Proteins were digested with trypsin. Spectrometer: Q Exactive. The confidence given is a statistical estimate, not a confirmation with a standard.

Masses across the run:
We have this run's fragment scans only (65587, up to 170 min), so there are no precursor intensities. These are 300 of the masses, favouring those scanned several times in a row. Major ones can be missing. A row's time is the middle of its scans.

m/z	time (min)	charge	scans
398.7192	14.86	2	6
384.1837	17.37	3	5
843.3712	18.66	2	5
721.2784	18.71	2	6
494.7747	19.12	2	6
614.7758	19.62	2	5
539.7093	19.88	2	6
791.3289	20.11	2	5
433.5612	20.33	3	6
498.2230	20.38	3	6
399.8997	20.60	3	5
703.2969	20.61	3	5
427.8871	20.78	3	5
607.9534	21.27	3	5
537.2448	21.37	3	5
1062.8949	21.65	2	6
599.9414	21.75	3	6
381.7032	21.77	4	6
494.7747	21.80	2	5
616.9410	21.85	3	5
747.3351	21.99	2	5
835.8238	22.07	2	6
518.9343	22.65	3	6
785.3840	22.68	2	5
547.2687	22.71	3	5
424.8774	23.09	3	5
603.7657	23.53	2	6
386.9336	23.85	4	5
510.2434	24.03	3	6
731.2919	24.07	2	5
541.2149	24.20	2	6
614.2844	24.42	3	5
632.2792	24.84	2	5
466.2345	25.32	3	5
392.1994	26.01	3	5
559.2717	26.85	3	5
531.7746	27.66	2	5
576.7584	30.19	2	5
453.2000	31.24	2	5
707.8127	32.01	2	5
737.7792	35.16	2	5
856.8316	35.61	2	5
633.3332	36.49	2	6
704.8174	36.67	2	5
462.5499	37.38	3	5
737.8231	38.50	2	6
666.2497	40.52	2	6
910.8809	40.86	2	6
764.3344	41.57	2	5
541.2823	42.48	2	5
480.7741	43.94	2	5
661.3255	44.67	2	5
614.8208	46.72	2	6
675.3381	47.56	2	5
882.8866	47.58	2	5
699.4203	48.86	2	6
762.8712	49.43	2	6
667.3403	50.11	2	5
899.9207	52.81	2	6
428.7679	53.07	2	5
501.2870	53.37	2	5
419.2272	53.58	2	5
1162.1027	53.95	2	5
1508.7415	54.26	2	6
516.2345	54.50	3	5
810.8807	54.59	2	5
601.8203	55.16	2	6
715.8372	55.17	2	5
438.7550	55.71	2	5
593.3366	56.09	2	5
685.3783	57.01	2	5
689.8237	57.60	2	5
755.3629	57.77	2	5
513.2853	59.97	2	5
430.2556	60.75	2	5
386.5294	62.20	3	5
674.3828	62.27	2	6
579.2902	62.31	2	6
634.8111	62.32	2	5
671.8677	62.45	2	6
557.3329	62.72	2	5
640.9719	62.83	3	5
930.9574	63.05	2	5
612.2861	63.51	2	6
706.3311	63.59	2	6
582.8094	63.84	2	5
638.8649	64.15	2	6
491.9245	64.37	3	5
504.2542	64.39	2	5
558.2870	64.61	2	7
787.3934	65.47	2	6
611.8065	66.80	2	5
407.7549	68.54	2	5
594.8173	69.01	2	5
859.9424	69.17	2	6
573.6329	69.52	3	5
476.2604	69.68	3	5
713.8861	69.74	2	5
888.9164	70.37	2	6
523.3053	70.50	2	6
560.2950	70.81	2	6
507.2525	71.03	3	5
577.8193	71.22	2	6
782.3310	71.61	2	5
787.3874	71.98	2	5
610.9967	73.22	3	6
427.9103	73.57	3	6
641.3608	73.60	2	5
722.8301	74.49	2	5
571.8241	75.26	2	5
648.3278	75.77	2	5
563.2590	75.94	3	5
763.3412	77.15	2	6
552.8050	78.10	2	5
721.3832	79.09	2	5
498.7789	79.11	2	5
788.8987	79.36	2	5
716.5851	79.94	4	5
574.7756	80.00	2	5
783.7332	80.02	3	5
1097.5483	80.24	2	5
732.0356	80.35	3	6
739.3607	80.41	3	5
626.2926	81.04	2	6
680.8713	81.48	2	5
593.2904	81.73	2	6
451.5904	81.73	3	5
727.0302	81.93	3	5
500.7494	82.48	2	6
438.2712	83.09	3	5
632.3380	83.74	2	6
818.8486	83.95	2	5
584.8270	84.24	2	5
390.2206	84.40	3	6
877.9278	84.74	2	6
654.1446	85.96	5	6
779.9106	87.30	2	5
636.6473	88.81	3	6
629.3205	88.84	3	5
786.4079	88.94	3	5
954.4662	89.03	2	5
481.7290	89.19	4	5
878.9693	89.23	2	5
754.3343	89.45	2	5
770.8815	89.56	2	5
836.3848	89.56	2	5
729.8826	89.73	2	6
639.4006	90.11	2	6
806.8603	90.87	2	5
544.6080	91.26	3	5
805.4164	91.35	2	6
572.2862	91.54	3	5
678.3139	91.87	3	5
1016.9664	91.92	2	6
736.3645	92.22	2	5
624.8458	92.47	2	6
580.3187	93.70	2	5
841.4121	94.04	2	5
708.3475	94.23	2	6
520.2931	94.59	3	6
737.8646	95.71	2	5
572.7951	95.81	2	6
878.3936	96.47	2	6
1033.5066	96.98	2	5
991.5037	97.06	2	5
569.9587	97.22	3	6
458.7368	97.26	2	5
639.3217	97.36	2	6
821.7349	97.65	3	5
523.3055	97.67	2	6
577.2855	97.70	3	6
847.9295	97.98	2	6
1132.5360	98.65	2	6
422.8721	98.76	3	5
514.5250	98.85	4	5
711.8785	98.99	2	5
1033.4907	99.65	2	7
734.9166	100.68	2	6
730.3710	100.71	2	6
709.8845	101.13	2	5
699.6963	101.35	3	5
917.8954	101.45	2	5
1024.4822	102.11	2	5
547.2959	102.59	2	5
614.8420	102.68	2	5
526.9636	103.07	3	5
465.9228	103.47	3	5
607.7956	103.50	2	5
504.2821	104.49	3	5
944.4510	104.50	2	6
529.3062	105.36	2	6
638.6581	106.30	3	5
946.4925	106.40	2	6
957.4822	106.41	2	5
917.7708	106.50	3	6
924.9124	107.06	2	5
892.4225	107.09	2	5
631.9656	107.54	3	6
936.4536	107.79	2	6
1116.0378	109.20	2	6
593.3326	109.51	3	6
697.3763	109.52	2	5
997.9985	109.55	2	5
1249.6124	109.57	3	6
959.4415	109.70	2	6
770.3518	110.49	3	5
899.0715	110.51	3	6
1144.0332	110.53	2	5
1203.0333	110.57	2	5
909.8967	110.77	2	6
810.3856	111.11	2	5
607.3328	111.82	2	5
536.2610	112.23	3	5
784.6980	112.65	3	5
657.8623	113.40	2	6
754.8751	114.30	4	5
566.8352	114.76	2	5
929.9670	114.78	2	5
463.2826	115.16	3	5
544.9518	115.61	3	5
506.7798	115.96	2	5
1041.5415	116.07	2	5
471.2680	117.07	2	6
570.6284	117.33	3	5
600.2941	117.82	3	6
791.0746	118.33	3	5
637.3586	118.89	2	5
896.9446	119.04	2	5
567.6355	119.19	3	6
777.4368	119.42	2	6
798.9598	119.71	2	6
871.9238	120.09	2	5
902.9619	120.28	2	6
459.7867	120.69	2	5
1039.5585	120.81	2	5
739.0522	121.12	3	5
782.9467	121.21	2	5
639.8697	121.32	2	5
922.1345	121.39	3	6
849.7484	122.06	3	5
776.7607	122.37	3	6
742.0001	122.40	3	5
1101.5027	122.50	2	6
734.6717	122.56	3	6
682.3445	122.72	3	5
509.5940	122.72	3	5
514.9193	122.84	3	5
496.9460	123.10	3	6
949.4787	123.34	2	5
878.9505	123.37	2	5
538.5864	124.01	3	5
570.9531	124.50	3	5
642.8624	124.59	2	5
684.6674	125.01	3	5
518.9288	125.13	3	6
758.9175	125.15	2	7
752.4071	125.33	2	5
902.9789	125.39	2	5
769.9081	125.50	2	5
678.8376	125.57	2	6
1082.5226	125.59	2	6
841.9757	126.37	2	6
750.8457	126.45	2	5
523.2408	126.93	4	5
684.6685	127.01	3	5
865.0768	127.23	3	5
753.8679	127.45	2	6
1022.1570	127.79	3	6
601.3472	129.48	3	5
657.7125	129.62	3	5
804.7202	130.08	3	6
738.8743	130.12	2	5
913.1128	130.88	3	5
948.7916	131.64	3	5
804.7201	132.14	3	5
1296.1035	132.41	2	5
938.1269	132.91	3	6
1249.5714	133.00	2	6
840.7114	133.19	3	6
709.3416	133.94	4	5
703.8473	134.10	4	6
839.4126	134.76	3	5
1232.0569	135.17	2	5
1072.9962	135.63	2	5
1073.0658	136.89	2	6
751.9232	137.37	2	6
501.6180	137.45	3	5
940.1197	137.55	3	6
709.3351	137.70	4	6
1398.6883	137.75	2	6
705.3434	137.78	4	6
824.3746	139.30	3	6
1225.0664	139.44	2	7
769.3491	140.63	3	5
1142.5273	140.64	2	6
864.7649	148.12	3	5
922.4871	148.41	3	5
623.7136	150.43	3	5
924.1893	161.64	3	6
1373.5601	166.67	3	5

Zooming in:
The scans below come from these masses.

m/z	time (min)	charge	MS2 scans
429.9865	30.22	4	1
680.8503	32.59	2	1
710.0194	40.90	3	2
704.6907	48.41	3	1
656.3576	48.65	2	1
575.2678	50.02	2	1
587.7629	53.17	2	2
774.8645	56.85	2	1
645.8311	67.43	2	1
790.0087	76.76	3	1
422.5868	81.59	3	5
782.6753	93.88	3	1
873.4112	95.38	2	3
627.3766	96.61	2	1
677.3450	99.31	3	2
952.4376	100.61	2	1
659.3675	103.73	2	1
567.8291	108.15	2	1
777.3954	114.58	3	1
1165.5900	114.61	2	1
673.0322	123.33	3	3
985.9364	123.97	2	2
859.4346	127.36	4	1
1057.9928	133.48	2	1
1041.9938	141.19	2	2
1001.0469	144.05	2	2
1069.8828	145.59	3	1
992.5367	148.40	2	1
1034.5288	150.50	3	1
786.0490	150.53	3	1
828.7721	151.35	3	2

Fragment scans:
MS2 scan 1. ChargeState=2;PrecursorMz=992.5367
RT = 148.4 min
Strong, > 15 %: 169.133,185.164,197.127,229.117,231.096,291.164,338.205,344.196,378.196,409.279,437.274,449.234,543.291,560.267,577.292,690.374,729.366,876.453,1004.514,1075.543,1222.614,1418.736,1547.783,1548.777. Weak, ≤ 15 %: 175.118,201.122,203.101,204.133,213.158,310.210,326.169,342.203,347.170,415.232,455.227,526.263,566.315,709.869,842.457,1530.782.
Fragment matches:
y2	204.133
y3	291.164
y4	378.196
y5	449.234
y6	577.292
y7	690.374
y8	876.453
y9	1004.514
y10	1075.543
y11	1222.614
y13	1418.736
y13(2+)	709.869
y14	1547.783
b3	338.205
b4	437.274
b5	566.315
y6-NH3	560.267
a2	197.127
a3	310.210
a4	409.279
int LV-CO	185.164
int VE-CO	201.122
int LV	213.158
int VE	229.117
int VEP	326.169
int LVE	342.203
int PVF	344.196
int FAQ	347.170
int PVFA	415.232
int PVFAQ	543.291
int PVFAQW	729.366
y14 iso1	1548.777
Peptide candidates:
* [Gln->pyro-Glu]-QILVEPVFAQWIQASSGK (prob. 99%)

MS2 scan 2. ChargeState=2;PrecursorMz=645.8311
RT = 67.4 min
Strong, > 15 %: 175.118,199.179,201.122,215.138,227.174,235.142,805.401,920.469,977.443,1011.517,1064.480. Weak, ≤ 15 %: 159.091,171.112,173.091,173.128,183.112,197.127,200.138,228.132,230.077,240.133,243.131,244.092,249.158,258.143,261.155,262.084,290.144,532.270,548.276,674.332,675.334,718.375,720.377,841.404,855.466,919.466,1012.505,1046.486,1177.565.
Fragment matches:
y1	175.118
y2	290.144
y4	532.270
y6	718.375
y7	805.401
y9	977.443
y10	1064.480
y11	1177.565
b2	227.174
a2	199.179
int LS-CO	173.128
int LS-H2O	183.112
int LS	201.122
int LE-CO	215.138
int LSG-H2O	240.133
int LE	243.131
int LSG	258.143
Peptide candidates:
* LLSGDSSVLEDR (prob. 99%)

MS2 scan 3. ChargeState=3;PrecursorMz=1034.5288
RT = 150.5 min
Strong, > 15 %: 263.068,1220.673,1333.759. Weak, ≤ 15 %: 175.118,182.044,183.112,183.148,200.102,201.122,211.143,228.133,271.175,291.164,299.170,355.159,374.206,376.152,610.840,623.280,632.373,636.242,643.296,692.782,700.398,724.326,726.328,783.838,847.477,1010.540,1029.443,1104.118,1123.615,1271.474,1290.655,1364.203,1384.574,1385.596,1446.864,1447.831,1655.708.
Fragment matches:
y1	175.118
y6	700.398
y7	847.477
y8	1010.540
y9	1123.615
y10	1220.673
y10(2+)	610.840
y11	1333.759
y19(2+)	1104.118
b2	263.068
b3	376.152
b10	1271.474
b11	1384.574
b14	1655.708
y2-NH3	271.175
int LS-H2O	183.112
int LP-CO	183.148
int LS	201.122
int LP	211.143
int GQI	299.170
int PLY	374.206
Peptide candidates:
* DM[Oxidation]IFEQDPEQILSAILPLYFNGQILR with a sodium ion in place of a proton (+21.982 Da); the site is not settled (prob. 90%)

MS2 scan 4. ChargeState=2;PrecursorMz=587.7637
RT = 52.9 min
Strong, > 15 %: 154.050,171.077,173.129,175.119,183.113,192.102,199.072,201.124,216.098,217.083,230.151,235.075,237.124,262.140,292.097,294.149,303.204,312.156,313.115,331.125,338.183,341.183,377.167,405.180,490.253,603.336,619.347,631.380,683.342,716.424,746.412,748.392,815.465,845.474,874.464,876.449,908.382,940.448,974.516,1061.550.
Fragment matches:
y2	294.149
y5	683.342
y8	940.448
b2	235.075
b3	292.097
y2-CH4SO	230.151
y3-H2O	405.180
y5-CH4SO	619.347
y6-CH4SO	748.392
y8-CH4SO	876.449
b2-CH4SO	171.077
Peptide candidates:
* SM[Oxidation]GAEFLEM[Oxidation]K (prob. 90%)

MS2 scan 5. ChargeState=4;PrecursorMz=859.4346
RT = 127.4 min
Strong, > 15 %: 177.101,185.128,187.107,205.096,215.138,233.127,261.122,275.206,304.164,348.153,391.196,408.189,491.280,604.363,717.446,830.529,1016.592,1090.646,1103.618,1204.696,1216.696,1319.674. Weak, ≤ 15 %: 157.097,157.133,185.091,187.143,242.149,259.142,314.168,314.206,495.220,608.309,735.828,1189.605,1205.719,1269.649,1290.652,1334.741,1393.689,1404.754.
Fragment matches:
y2	275.206
y4	491.280
y5	604.363
y6	717.446
y7	830.529
y9	1090.646
y10	1204.696
b2	205.096
y3-NH3(2+)	187.107
a2	177.101
int SPY	348.153
int PYF	408.189
int SPYF	495.220
int PYFVT	608.309
Peptide candidates:
* GFISPYFVTDTERMEVIQDNPYILLTDKK at M+2 (prob. 35%)
* GFISPYFVTDTERMEVIQDN[Deamidated]PYILLTDKK at M+1 (prob. 30%)
* GFISPYFVTDTERMEVIQ[Deamidated]DNPYILLTDKK at M+1 (prob. 20%)

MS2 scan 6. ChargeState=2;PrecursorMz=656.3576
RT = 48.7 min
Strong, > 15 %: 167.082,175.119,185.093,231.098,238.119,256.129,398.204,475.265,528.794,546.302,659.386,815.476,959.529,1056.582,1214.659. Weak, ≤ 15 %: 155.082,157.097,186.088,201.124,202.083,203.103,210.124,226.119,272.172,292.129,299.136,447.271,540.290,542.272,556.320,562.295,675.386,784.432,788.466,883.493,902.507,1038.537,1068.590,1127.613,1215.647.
Fragment matches:
y1	175.119
y5	475.265
y6	546.302
y7	659.386
y9	815.476
y10	902.507
y11	959.529
y12	1056.582
y12(2+)	528.794
y13	1127.613
y14	1214.659
b2	185.093
b3	256.129
b2-H2O	167.082
b3-H2O	238.119
a2	157.097
int PG	155.082
int AGG	186.088
int GSG	202.083
int APG	226.119
int PGSG	299.136
int PGSGV	398.204
Peptide candidates:
* PSAPGSGVIAGGSVR (prob. 99%)

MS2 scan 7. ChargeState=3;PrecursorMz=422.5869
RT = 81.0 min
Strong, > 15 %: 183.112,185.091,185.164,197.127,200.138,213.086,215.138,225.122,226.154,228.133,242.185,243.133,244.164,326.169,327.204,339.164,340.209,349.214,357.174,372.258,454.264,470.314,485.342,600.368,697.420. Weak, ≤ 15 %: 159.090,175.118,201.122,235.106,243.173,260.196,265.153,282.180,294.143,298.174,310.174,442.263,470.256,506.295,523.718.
Fragment matches:
b3	357.174
b4	470.256
b6	697.420
b6(2+)	349.214
b3-H2O	339.164
b6-H2O(2+)	340.209
a2	201.122
a4	442.263
W immonium	159.090
Peptide candidates:
* IDQIVKHWVK (prob. 45%)
* something unlisted (prob. 55%)

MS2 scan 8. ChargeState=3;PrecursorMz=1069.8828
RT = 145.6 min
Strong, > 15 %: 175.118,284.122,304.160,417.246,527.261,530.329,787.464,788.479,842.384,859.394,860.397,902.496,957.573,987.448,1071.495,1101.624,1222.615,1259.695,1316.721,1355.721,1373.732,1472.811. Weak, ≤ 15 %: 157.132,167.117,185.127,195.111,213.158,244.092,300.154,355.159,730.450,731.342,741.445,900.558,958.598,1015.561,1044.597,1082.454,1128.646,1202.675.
Fragment matches: nothing assigned
Peptide candidates: unassigned

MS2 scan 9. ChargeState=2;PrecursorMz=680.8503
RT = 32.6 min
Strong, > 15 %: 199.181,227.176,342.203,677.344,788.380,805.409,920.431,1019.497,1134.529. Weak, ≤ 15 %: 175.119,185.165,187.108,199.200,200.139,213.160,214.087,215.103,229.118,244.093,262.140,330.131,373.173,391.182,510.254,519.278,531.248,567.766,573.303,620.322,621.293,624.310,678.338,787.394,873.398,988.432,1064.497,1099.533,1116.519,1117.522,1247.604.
Fragment matches:
y2	262.140
y3	391.182
y4	519.278
y5	620.322
y6	677.344
y7	805.409
y8	920.431
y9	1019.497
y9(2+)	510.254
y10	1134.529
y10(2+)	567.766
y11	1247.604
y11(2+)	624.310
b2	227.176
b3	342.203
y3-H2O	373.173
y7-H2O	787.394
y7-NH3	788.380
y10-H2O	1116.519
a2	199.181
int DV-CO	187.108
int DV	215.103
int ID	229.118
int DQ	244.093
int DVD	330.131
y10-H2O iso1	1117.522
Peptide candidates:
* IIDVDQGTKEDK (prob. 99%)

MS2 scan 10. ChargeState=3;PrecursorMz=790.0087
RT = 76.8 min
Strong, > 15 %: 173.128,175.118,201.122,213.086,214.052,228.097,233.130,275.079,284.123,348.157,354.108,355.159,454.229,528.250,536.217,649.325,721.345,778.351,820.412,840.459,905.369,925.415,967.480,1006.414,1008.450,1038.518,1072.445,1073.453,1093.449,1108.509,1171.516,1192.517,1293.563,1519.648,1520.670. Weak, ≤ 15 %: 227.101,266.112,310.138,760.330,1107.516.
Fragment matches:
y1	175.118
y4	528.250
y7	905.369
y8	1006.414
y9	1093.449
y10	1192.517
y11	1293.563
y13	1519.648
y13(2+)	760.330
b2	201.122
b3	348.157
a2	173.128
Peptide candidates:
* TVM[Oxidation]INC[Carbamidomethyl]NPETVSTDFDESHR (prob. 99%)

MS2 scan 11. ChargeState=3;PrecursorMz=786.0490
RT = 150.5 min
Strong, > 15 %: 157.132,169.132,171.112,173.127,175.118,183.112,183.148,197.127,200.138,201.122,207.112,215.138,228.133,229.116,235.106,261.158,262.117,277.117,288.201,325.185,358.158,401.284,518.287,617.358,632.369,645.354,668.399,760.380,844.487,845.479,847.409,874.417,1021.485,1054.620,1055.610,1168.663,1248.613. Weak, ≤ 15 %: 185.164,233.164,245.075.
Fragment matches:
y1	175.118
y2	288.201
y3	401.284
y5	645.354
y6	760.380
y7	874.417
y8	1021.485
y10	1248.613
b2	229.116
b3	358.158
a2	201.122
Peptide candidates:
* LDEVEDFLFNLFNDEDIIR (prob. 99%)

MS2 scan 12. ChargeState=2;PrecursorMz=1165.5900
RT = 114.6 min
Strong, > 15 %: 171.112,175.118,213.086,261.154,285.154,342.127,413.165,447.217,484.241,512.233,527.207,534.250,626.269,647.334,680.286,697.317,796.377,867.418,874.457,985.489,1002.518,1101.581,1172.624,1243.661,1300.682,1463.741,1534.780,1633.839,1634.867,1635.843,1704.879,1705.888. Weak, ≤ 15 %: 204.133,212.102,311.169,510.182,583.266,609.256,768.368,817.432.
Fragment matches:
y2	204.133
y3	261.154
y5	447.217
y6	534.250
y7	647.334
y9	817.432
y10	874.457
y11	1002.518
y12	1101.581
y13	1172.624
y14	1243.661
y15	1300.682
y16	1463.741
y17	1534.780
y18	1633.839
y19	1704.879
b2	171.112
b3	285.154
b6	626.269
b7	697.317
b8	796.377
b9	867.418
y11-NH3	985.489
b6-NH3	609.256
b7-NH3	680.286
int NP	212.102
int PD	213.086
int PDE	342.127
int PDEA	413.165
int PDEAV	512.233
int PDEAVA	583.266
y19 iso1	1705.888
Peptide candidates:
* GINPDEAVAYGAAVQGGILSGEGGK (prob. 99%)

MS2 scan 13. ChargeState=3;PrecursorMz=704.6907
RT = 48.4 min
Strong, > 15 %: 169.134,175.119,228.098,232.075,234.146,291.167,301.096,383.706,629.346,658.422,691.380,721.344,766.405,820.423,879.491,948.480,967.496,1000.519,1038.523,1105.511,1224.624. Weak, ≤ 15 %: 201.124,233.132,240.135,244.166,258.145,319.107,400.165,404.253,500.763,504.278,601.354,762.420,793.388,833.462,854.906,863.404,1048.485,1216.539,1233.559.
Fragment matches:
y2	234.146
y3	291.167
y4	404.253
y8	863.404
y10	1048.485
y11	1105.511
y12	1233.559
b7	879.491
b8(2+)	504.278
b15(2+)	854.906
y5-NH3(2+)	258.145
y12-NH3	1216.539
b3-NH3	400.165
b6-H2O	762.420
Peptide candidates:
* MREILHVQGGQC[Carbamidomethyl]GNQIGSK (prob. 90%)

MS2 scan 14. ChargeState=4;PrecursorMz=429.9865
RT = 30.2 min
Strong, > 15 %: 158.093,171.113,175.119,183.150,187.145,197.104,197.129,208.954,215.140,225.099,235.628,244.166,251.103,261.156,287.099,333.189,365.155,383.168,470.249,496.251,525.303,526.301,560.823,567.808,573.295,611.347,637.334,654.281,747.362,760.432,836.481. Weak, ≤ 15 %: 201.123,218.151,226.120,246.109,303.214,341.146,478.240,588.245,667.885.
Fragment matches:
y1	175.119
y3	333.189
y4	470.249
y4(2+)	235.628
y8	836.481
y10(2+)	525.303
y11(2+)	560.823
b2	225.099
b12(2+)	567.808
y1-NH3	158.093
a2	197.104
Peptide candidates:
* HSATLSAGRPGVLHGTR (prob. 99%)

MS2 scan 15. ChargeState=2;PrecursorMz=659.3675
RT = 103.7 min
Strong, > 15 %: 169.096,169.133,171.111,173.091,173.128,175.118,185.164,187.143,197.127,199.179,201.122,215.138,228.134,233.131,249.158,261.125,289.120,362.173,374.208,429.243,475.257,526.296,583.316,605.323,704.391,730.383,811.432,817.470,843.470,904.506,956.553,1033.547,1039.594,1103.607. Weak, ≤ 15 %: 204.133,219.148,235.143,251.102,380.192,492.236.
Fragment matches:
y2	204.133
y5	429.243
y6	526.296
y7	583.316
y8	730.383
y9	843.470
y10	956.553
b2	215.138
b3	362.173
b4	475.257
y11-CH4SO	1039.594
b2-H2O	197.127
a2	187.143
int IM[Oxidation]-CO	233.131
int IM[Oxidation]	261.125
int IM[Oxidation]I	374.208
int PPGAG	380.192
Peptide candidates:
* TIM[Oxidation]ILFGPPGAGK (prob. 99%)

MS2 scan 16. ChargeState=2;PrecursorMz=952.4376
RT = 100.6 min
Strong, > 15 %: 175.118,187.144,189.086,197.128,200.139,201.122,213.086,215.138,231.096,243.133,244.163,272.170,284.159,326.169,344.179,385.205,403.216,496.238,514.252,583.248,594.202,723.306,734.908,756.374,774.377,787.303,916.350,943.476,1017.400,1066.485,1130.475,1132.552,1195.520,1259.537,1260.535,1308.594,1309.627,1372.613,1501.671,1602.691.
Fragment matches:
y4	583.248
y6	787.303
y7	916.350
y8	1017.400
y9	1130.475
y10	1259.537
y11	1372.613
y12	1501.671
y13	1602.691
b2	189.086
b4	403.216
b7	774.377
y6-CH4SO	723.306
y9-CH4SO	1066.485
y10-CH4SO	1195.520
b3-H2O	284.159
b4-H2O	385.205
b5-H2O	514.252
b7-H2O	756.374
int TI-CO	187.144
int TI-H2O	197.128
int TE-H2O	213.086
int TI	215.138
int TE	231.096
int EL	243.133
int ITE-H2O	326.169
int ITE	344.179
y10 iso1	1260.535
Peptide candidates:
* STITELELTEGM[Oxidation]C[Carbamidomethyl]FEK (prob. 99%)

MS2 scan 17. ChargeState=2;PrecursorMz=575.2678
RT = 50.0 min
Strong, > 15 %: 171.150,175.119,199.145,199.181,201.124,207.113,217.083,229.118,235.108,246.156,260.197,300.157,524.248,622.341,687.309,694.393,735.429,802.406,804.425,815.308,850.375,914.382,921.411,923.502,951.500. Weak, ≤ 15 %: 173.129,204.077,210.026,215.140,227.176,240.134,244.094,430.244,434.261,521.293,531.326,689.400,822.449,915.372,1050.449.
Fragment matches:
y1	175.119
y2	246.156
y4	524.248
y5	687.309
y6	850.375
y7	921.411
y8	1050.449
b2	229.118
b3	300.157
a2	201.124
Peptide candidates:
* VEAYYYDAR (prob. 99%)

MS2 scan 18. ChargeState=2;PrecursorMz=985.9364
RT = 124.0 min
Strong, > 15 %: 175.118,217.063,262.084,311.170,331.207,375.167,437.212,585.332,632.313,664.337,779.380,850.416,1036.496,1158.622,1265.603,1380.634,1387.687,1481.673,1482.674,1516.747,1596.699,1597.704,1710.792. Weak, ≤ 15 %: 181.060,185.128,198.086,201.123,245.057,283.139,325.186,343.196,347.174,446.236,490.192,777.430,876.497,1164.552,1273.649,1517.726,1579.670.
Fragment matches:
y1	175.118
y3	331.207
y4	446.236
y5	632.313
y6	779.380
y7	850.416
y8	1036.496
y9	1164.552
y10	1265.603
y11	1380.634
y12	1481.673
y13	1596.699
b2	262.084
b3	375.167
b4	490.192
y13-NH3	1579.670
b2-CH4SO	198.086
b2-NH3	245.057
b3-CH4SO	311.170
a3	347.174
y12 iso1	1482.674
y13 iso1	1597.704
Peptide candidates:
* M[Oxidation]NIDTDTQWAFWDGVR (prob. 99%)

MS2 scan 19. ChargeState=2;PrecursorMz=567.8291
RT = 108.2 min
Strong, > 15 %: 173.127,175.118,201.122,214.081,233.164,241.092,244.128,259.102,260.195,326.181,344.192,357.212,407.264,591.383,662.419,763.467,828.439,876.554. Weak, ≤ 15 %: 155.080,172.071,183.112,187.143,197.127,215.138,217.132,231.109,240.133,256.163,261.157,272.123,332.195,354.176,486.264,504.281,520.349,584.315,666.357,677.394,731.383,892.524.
Fragment matches:
y2	260.195
y3	407.264
y4	520.349
y5	591.383
y6	662.419
y7	763.467
y8	876.554
b3	172.071
b4	259.102
b4-H2O	241.092
b5-H2O	354.176
a4	231.109
int SI-CO	173.127
int SI-H2O	183.112
int IT-CO	187.143
int IT-H2O	197.127
int SI	201.122
int IT	215.138
int LF-CO	233.164
int TAA	244.128
int AAL	256.163
int LF	261.157
int ALF	332.195
int ITAA	357.212
Peptide candidates:
* GGGSITAALFLK (prob. 99%)

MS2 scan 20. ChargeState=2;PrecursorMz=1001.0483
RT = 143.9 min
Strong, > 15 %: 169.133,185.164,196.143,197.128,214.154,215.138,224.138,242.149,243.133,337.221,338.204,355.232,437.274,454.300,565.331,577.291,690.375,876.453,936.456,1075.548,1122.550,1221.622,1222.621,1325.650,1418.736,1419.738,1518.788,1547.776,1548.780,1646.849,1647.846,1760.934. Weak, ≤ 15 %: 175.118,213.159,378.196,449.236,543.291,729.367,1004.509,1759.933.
Compared with scan 1, the neutral mass is about 17.02 Da heavier. Shared peaks include scan 1's y6, y7, y8, y9, y10, y11, y13 and y14. Moved by the same mass: scan 1's b3 to 355.232, b4 to 454.300.
Fragment matches:
y4	378.196
y5	449.236
y6	577.291
y7	690.375
y8	876.453
y9	1004.509
y10	1075.548
y11	1222.621
y13	1418.736
y14	1547.776
y15	1646.849
y16	1759.933
b2	242.149
b3	355.232
b4	454.300
b2-H2O	224.138
b3-H2O	337.221
b3-NH3	338.204
b4-NH3	437.274
b5-H2O	565.331
a2	214.154
int PV-CO	169.133
int LV-CO	185.164
int PV	197.128
int LV	213.159
int PVFAQ	543.291
int PVFAQW	729.367
y13 iso1	1419.738
y14 iso1	1548.780
y15 iso1	1647.846
y16 iso1	1760.934
Peptide candidates:
* QILVEPVFAQWIQASSGK (prob. 99%)

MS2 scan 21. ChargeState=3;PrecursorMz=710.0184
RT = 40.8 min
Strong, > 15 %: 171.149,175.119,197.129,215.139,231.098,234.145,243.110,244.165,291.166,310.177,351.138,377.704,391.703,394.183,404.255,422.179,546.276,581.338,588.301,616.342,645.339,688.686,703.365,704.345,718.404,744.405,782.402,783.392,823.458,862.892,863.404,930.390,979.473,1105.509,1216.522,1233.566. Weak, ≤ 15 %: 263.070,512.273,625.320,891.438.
Compared with scan 13, the neutral mass is about 15.98 Da heavier. Shared peaks include that scan's y2, y3, y4, y8, y11 and y12. Moved by the same mass, divided by the ion's charge: that scan's b8(2+) to 512.273, b15(2+) to 862.892.
Fragment matches:
y2	234.145
y3	291.166
y4	404.255
y7	703.365
y8	863.404
y11	1105.509
y12	1233.566
b4	546.276
b8(2+)	512.273
b15(2+)	862.892
y12-NH3	1216.522
precursor-CH4SO(3+)	688.686
precursor-NH3(3+)	704.345
int QGG	243.110
Peptide candidates:
* M[Oxidation]REILHVQGGQC[Carbamidomethyl]GNQIGSK (prob. 90%)

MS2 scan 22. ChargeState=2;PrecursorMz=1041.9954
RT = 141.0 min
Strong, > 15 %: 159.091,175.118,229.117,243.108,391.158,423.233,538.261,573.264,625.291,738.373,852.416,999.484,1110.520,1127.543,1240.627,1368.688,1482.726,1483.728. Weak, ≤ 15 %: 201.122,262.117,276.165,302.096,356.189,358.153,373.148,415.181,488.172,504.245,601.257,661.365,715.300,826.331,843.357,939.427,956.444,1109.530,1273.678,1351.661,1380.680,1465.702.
Fragment matches:
y1	175.118
y2	276.165
y3	423.233
y4	538.261
y5	625.291
y6	738.373
y7	852.416
y8	999.484
y9	1127.543
y10	1240.627
y11	1368.688
y12	1482.726
b2	229.117
b4	415.181
b5	601.257
b6	715.300
b7	843.357
b8	956.444
y9-H2O	1109.530
y9-NH3	1110.520
y11-NH3	1351.661
y12-NH3	1465.702
b7-NH3	826.331
a2	201.122
a5	573.264
int NQ	243.108
int FN	262.117
int DEG	302.096
int NQI	356.189
int EGW	373.148
int DEGW	488.172
W immonium	159.091
y12 iso1	1483.728
Peptide candidates:
* LDEGWNQIQFNLSDFTR (prob. 99%)

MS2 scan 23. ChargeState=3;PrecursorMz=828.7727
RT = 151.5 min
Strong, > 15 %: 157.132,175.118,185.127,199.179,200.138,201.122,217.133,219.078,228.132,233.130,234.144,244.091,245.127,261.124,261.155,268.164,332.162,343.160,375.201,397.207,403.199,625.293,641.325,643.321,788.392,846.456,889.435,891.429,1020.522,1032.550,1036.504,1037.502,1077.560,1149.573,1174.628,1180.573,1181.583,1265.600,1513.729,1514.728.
Fragment matches:
y2	234.144
y3	397.207
y5	641.325
y6	788.392
y7	889.435
y8	1036.504
y9	1149.573
y12	1513.729
y18(2+)	1020.522
b2	185.127
b3	332.162
b3-CH4SO	268.164
a2	157.132
int AM[Oxidation]LA	403.199
y8 iso1	1037.502
y12 iso1	1514.728
Peptide candidates:
* IAM[Oxidation]LAATGLIVQDLFTFPFYSK with a sodium ion in place of a proton (+21.982 Da); the site is not settled (prob. 40%)
* something unlisted (prob. 60%)

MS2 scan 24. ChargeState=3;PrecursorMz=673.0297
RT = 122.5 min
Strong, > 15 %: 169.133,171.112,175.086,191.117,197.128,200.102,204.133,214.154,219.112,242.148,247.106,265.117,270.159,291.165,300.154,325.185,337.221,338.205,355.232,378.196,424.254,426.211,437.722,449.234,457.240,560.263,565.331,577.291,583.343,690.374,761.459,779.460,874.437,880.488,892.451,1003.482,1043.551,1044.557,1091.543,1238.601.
Compared with scan 20, the neutral mass is about 15.99 Da heavier. The peaks in common include that scan's b2, b3, y4, y5, y6 and y7. Moved by the same mass: scan 20's y8 to 892.451, y10 to 1091.543, y11 to 1238.601.
Fragment matches:
y2	204.133
y3	291.165
y4	378.196
y5	449.234
y6	577.291
y7	690.374
y8	892.451
y10	1091.543
y11	1238.601
b2	242.148
b3	355.232
b5	583.343
b7	779.460
y6-NH3	560.263
y8-H2O	874.437
y8-H2O(2+)	437.722
y9-NH3	1003.482
b3-H2O	337.221
b3-NH3	338.205
b5-H2O	565.331
b7-H2O	761.459
a2	214.154
int PV-CO	169.133
int FA-CO	191.117
int PV	197.128
int AQ	200.102
int FA	219.112
Peptide candidates:
* QILVEPVFAQW[Oxidation]IQASSGK (prob. 90%)

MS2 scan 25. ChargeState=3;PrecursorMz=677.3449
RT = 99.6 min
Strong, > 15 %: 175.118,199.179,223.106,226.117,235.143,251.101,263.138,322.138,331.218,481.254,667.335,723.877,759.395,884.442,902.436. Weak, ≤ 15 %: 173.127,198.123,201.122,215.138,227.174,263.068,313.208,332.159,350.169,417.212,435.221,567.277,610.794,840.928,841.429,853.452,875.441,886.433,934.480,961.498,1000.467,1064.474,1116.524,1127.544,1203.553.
Fragment matches: nothing assigned
Peptide candidates: no confident match

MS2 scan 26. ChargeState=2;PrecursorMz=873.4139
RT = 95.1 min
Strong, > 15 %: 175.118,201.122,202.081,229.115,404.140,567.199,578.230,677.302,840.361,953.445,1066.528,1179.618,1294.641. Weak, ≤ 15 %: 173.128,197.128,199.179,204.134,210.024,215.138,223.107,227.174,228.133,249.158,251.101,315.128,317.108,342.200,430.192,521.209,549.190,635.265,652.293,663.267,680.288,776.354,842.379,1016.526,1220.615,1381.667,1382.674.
Fragment matches: nothing assigned
Peptide candidates: unknown

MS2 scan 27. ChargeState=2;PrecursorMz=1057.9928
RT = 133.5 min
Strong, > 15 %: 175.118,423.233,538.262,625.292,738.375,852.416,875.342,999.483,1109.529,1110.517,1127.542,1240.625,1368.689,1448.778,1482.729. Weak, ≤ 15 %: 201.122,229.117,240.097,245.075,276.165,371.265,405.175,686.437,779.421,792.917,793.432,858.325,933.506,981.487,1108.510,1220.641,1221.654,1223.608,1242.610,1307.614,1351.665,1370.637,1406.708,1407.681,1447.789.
Compared with scan 22, the neutral mass is about 31.99 Da heavier. Shared peaks include that scan's y5, y6, y7, y8, y9, y10, y11 and y12. Shifted by that mass: scan 22's b7 to 875.342.
Fragment matches:
y1	175.118
y2	276.165
y3	423.233
y4	538.262
y5	625.292
y6	738.375
y7	852.416
y8	999.483
y9	1127.542
y10	1240.625
y11	1368.689
y12	1482.729
b2	229.117
b7	875.342
y9-H2O	1109.529
y9-NH3	1110.517
y10-NH3	1223.608
y11-NH3	1351.665
b7-NH3	858.325
a2	201.122
int DE	245.075
Peptide candidates:
* LDEGW[Dioxidation]NQIQFNLSDFTR (prob. 85%)
* something unlisted (prob. 15%)

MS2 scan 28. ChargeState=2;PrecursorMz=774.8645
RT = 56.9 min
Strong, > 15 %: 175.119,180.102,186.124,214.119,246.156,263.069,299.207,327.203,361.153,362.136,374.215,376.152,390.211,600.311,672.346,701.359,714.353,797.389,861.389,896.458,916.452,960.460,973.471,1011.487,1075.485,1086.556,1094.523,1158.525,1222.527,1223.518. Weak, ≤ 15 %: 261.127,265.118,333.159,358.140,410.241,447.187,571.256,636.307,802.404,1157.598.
Fragment matches:
y1	175.119
y2	246.156
y3	374.215
y5	600.311
y6	714.353
y7	861.389
y8	960.460
y9	1075.485
y10	1222.527
b3	214.119
b4	327.203
y7-CH4SO	797.389
y8-CH4SO	896.458
y9-CH4SO	1011.487
y10-CH4SO	1158.525
b5-CH4SO	410.241
b6-H2O	571.256
a3	186.124
a4	299.207
int IM[Oxidation]	261.127
int M[Oxidation]D	263.069
int VM[Oxidation]N	361.153
int M[Oxidation]DV	362.136
int IM[Oxidation]D	376.152
Peptide candidates:
* GGVIM[Oxidation]DVM[Oxidation]NPEQAR (prob. 99%)

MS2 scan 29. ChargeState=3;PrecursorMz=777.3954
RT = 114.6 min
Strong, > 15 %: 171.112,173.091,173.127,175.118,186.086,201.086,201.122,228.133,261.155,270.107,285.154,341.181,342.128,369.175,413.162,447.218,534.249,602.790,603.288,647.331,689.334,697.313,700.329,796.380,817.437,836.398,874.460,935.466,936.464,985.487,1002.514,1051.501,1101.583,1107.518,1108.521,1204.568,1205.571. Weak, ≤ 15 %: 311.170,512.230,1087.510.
The same neutral mass as scan 12, in a different charge state and at about the same time. The peaks in common include that scan's y3, y5, y6, y7, y9, y10, y11 and y12.
Fragment matches:
y3	261.155
y5	447.218
y6	534.249
y7	647.331
y9	817.437
y10	874.460
y11	1002.514
y12	1101.583
b2	171.112
b3	285.154
b7	697.313
b8	796.380
b11	1087.510
y11-NH3	985.487
int EA-CO	173.091
int LS-CO	173.127
int QG	186.086
int EA	201.086
int LS	201.122
int IN	228.133
int PDE	342.128
int PDEA	413.162
int PDEAV	512.230
Peptide candidates:
* GINPDEAVAYGAAVQGGILSGEGGK (prob. 99%)

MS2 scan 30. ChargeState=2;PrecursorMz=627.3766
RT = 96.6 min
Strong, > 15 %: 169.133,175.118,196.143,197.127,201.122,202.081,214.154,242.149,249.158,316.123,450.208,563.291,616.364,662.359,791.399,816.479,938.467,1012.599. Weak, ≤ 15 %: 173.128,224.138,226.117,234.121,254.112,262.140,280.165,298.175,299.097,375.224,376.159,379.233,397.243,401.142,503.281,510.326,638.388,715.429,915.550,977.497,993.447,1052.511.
Fragment matches:
y2	262.140
y3	375.224
y4	503.281
y5	616.364
y6	715.429
y7	816.479
y8	915.550
y9	1012.599
b2	242.149
b6	638.388
b2-H2O	224.138
a2	214.154
int PVT-H2O	280.165
int PVT	298.175
int PVTV	397.243
int PVTVL	510.326
Peptide candidates:
* QIPVTVLQLDK (prob. 99%)

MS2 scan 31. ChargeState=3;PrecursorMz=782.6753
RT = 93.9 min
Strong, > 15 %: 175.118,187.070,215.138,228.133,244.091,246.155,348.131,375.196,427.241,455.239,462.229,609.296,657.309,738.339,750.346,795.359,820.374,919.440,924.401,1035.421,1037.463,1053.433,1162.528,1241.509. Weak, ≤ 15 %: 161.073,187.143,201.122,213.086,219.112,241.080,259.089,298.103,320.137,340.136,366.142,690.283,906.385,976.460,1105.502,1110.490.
Fragment matches:
y1	175.118
y2	246.155
y3	375.196
y4	462.229
y5	609.296
y6	738.339
y7	795.359
y8	924.401
y11	1241.509
b2	219.112
b4	455.239
b5	657.309
b6	820.374
b7	919.440
b8	976.460
b9	1105.502
b10	1162.528
y8-H2O	906.385
a4	427.241
int GE	187.070
int EE-H2O	241.080
int GEG	244.091
int EE	259.089
int HW[Oxidation]	340.136
int W[Oxidation]Y	366.142
Peptide candidates:
* AFVHW[Oxidation]YVGEGMEEGEFSEAR (prob. 75%)
* something unlisted (prob. 25%)

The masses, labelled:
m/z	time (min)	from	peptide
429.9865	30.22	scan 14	HSATLSAGRPGVLHGTR
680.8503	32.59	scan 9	IIDVDQGTKEDK
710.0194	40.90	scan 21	M[Oxidation]REILHVQGGQC[Carbamidomethyl]GNQIGSK
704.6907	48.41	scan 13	MREILHVQGGQC[Carbamidomethyl]GNQIGSK
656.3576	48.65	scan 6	PSAPGSGVIAGGSVR
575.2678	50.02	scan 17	VEAYYYDAR
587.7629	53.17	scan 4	SM[Oxidation]GAEFLEM[Oxidation]K
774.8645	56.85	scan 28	GGVIM[Oxidation]DVM[Oxidation]NPEQAR
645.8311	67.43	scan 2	LLSGDSSVLEDR
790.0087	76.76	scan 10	TVM[Oxidation]INC[Carbamidomethyl]NPETVSTDFDESHR
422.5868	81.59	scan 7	IDQIVKHWVK (only a guess)
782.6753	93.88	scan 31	AFVHW[Oxidation]YVGEGMEEGEFSEAR (uncertain)
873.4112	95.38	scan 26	unassigned
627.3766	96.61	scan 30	QIPVTVLQLDK
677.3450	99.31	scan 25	unassigned
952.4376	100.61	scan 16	STITELELTEGM[Oxidation]C[Carbamidomethyl]FEK
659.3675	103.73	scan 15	TIM[Oxidation]ILFGPPGAGK
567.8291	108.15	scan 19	GGGSITAALFLK
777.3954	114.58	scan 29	GINPDEAVAYGAAVQGGILSGEGGK
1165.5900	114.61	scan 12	GINPDEAVAYGAAVQGGILSGEGGK
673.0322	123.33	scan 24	QILVEPVFAQW[Oxidation]IQASSGK
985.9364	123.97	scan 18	M[Oxidation]NIDTDTQWAFWDGVR
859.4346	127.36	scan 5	GFISPYFVTDTERMEVIQDNPYILLTDKK at M+2 (uncertain)
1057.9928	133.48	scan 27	LDEGW[Dioxidation]NQIQFNLSDFTR
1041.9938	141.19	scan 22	LDEGWNQIQFNLSDFTR
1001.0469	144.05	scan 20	QILVEPVFAQWIQASSGK
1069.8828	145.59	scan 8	unassigned
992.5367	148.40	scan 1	[Gln->pyro-Glu]-QILVEPVFAQWIQASSGK
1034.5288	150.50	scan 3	DM[Oxidation]IFEQDPEQILSAILPLYFNGQILR with a sodium ion in place of a proton (+21.982 Da); the site is not settled
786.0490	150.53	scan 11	LDEVEDFLFNLFNDEDIIR
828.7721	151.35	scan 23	IAM[Oxidation]LAATGLIVQDLFTFPFYSK, carrying a sodium ion in place of a proton (+21.982 Da) at an undetermined site (only a guess)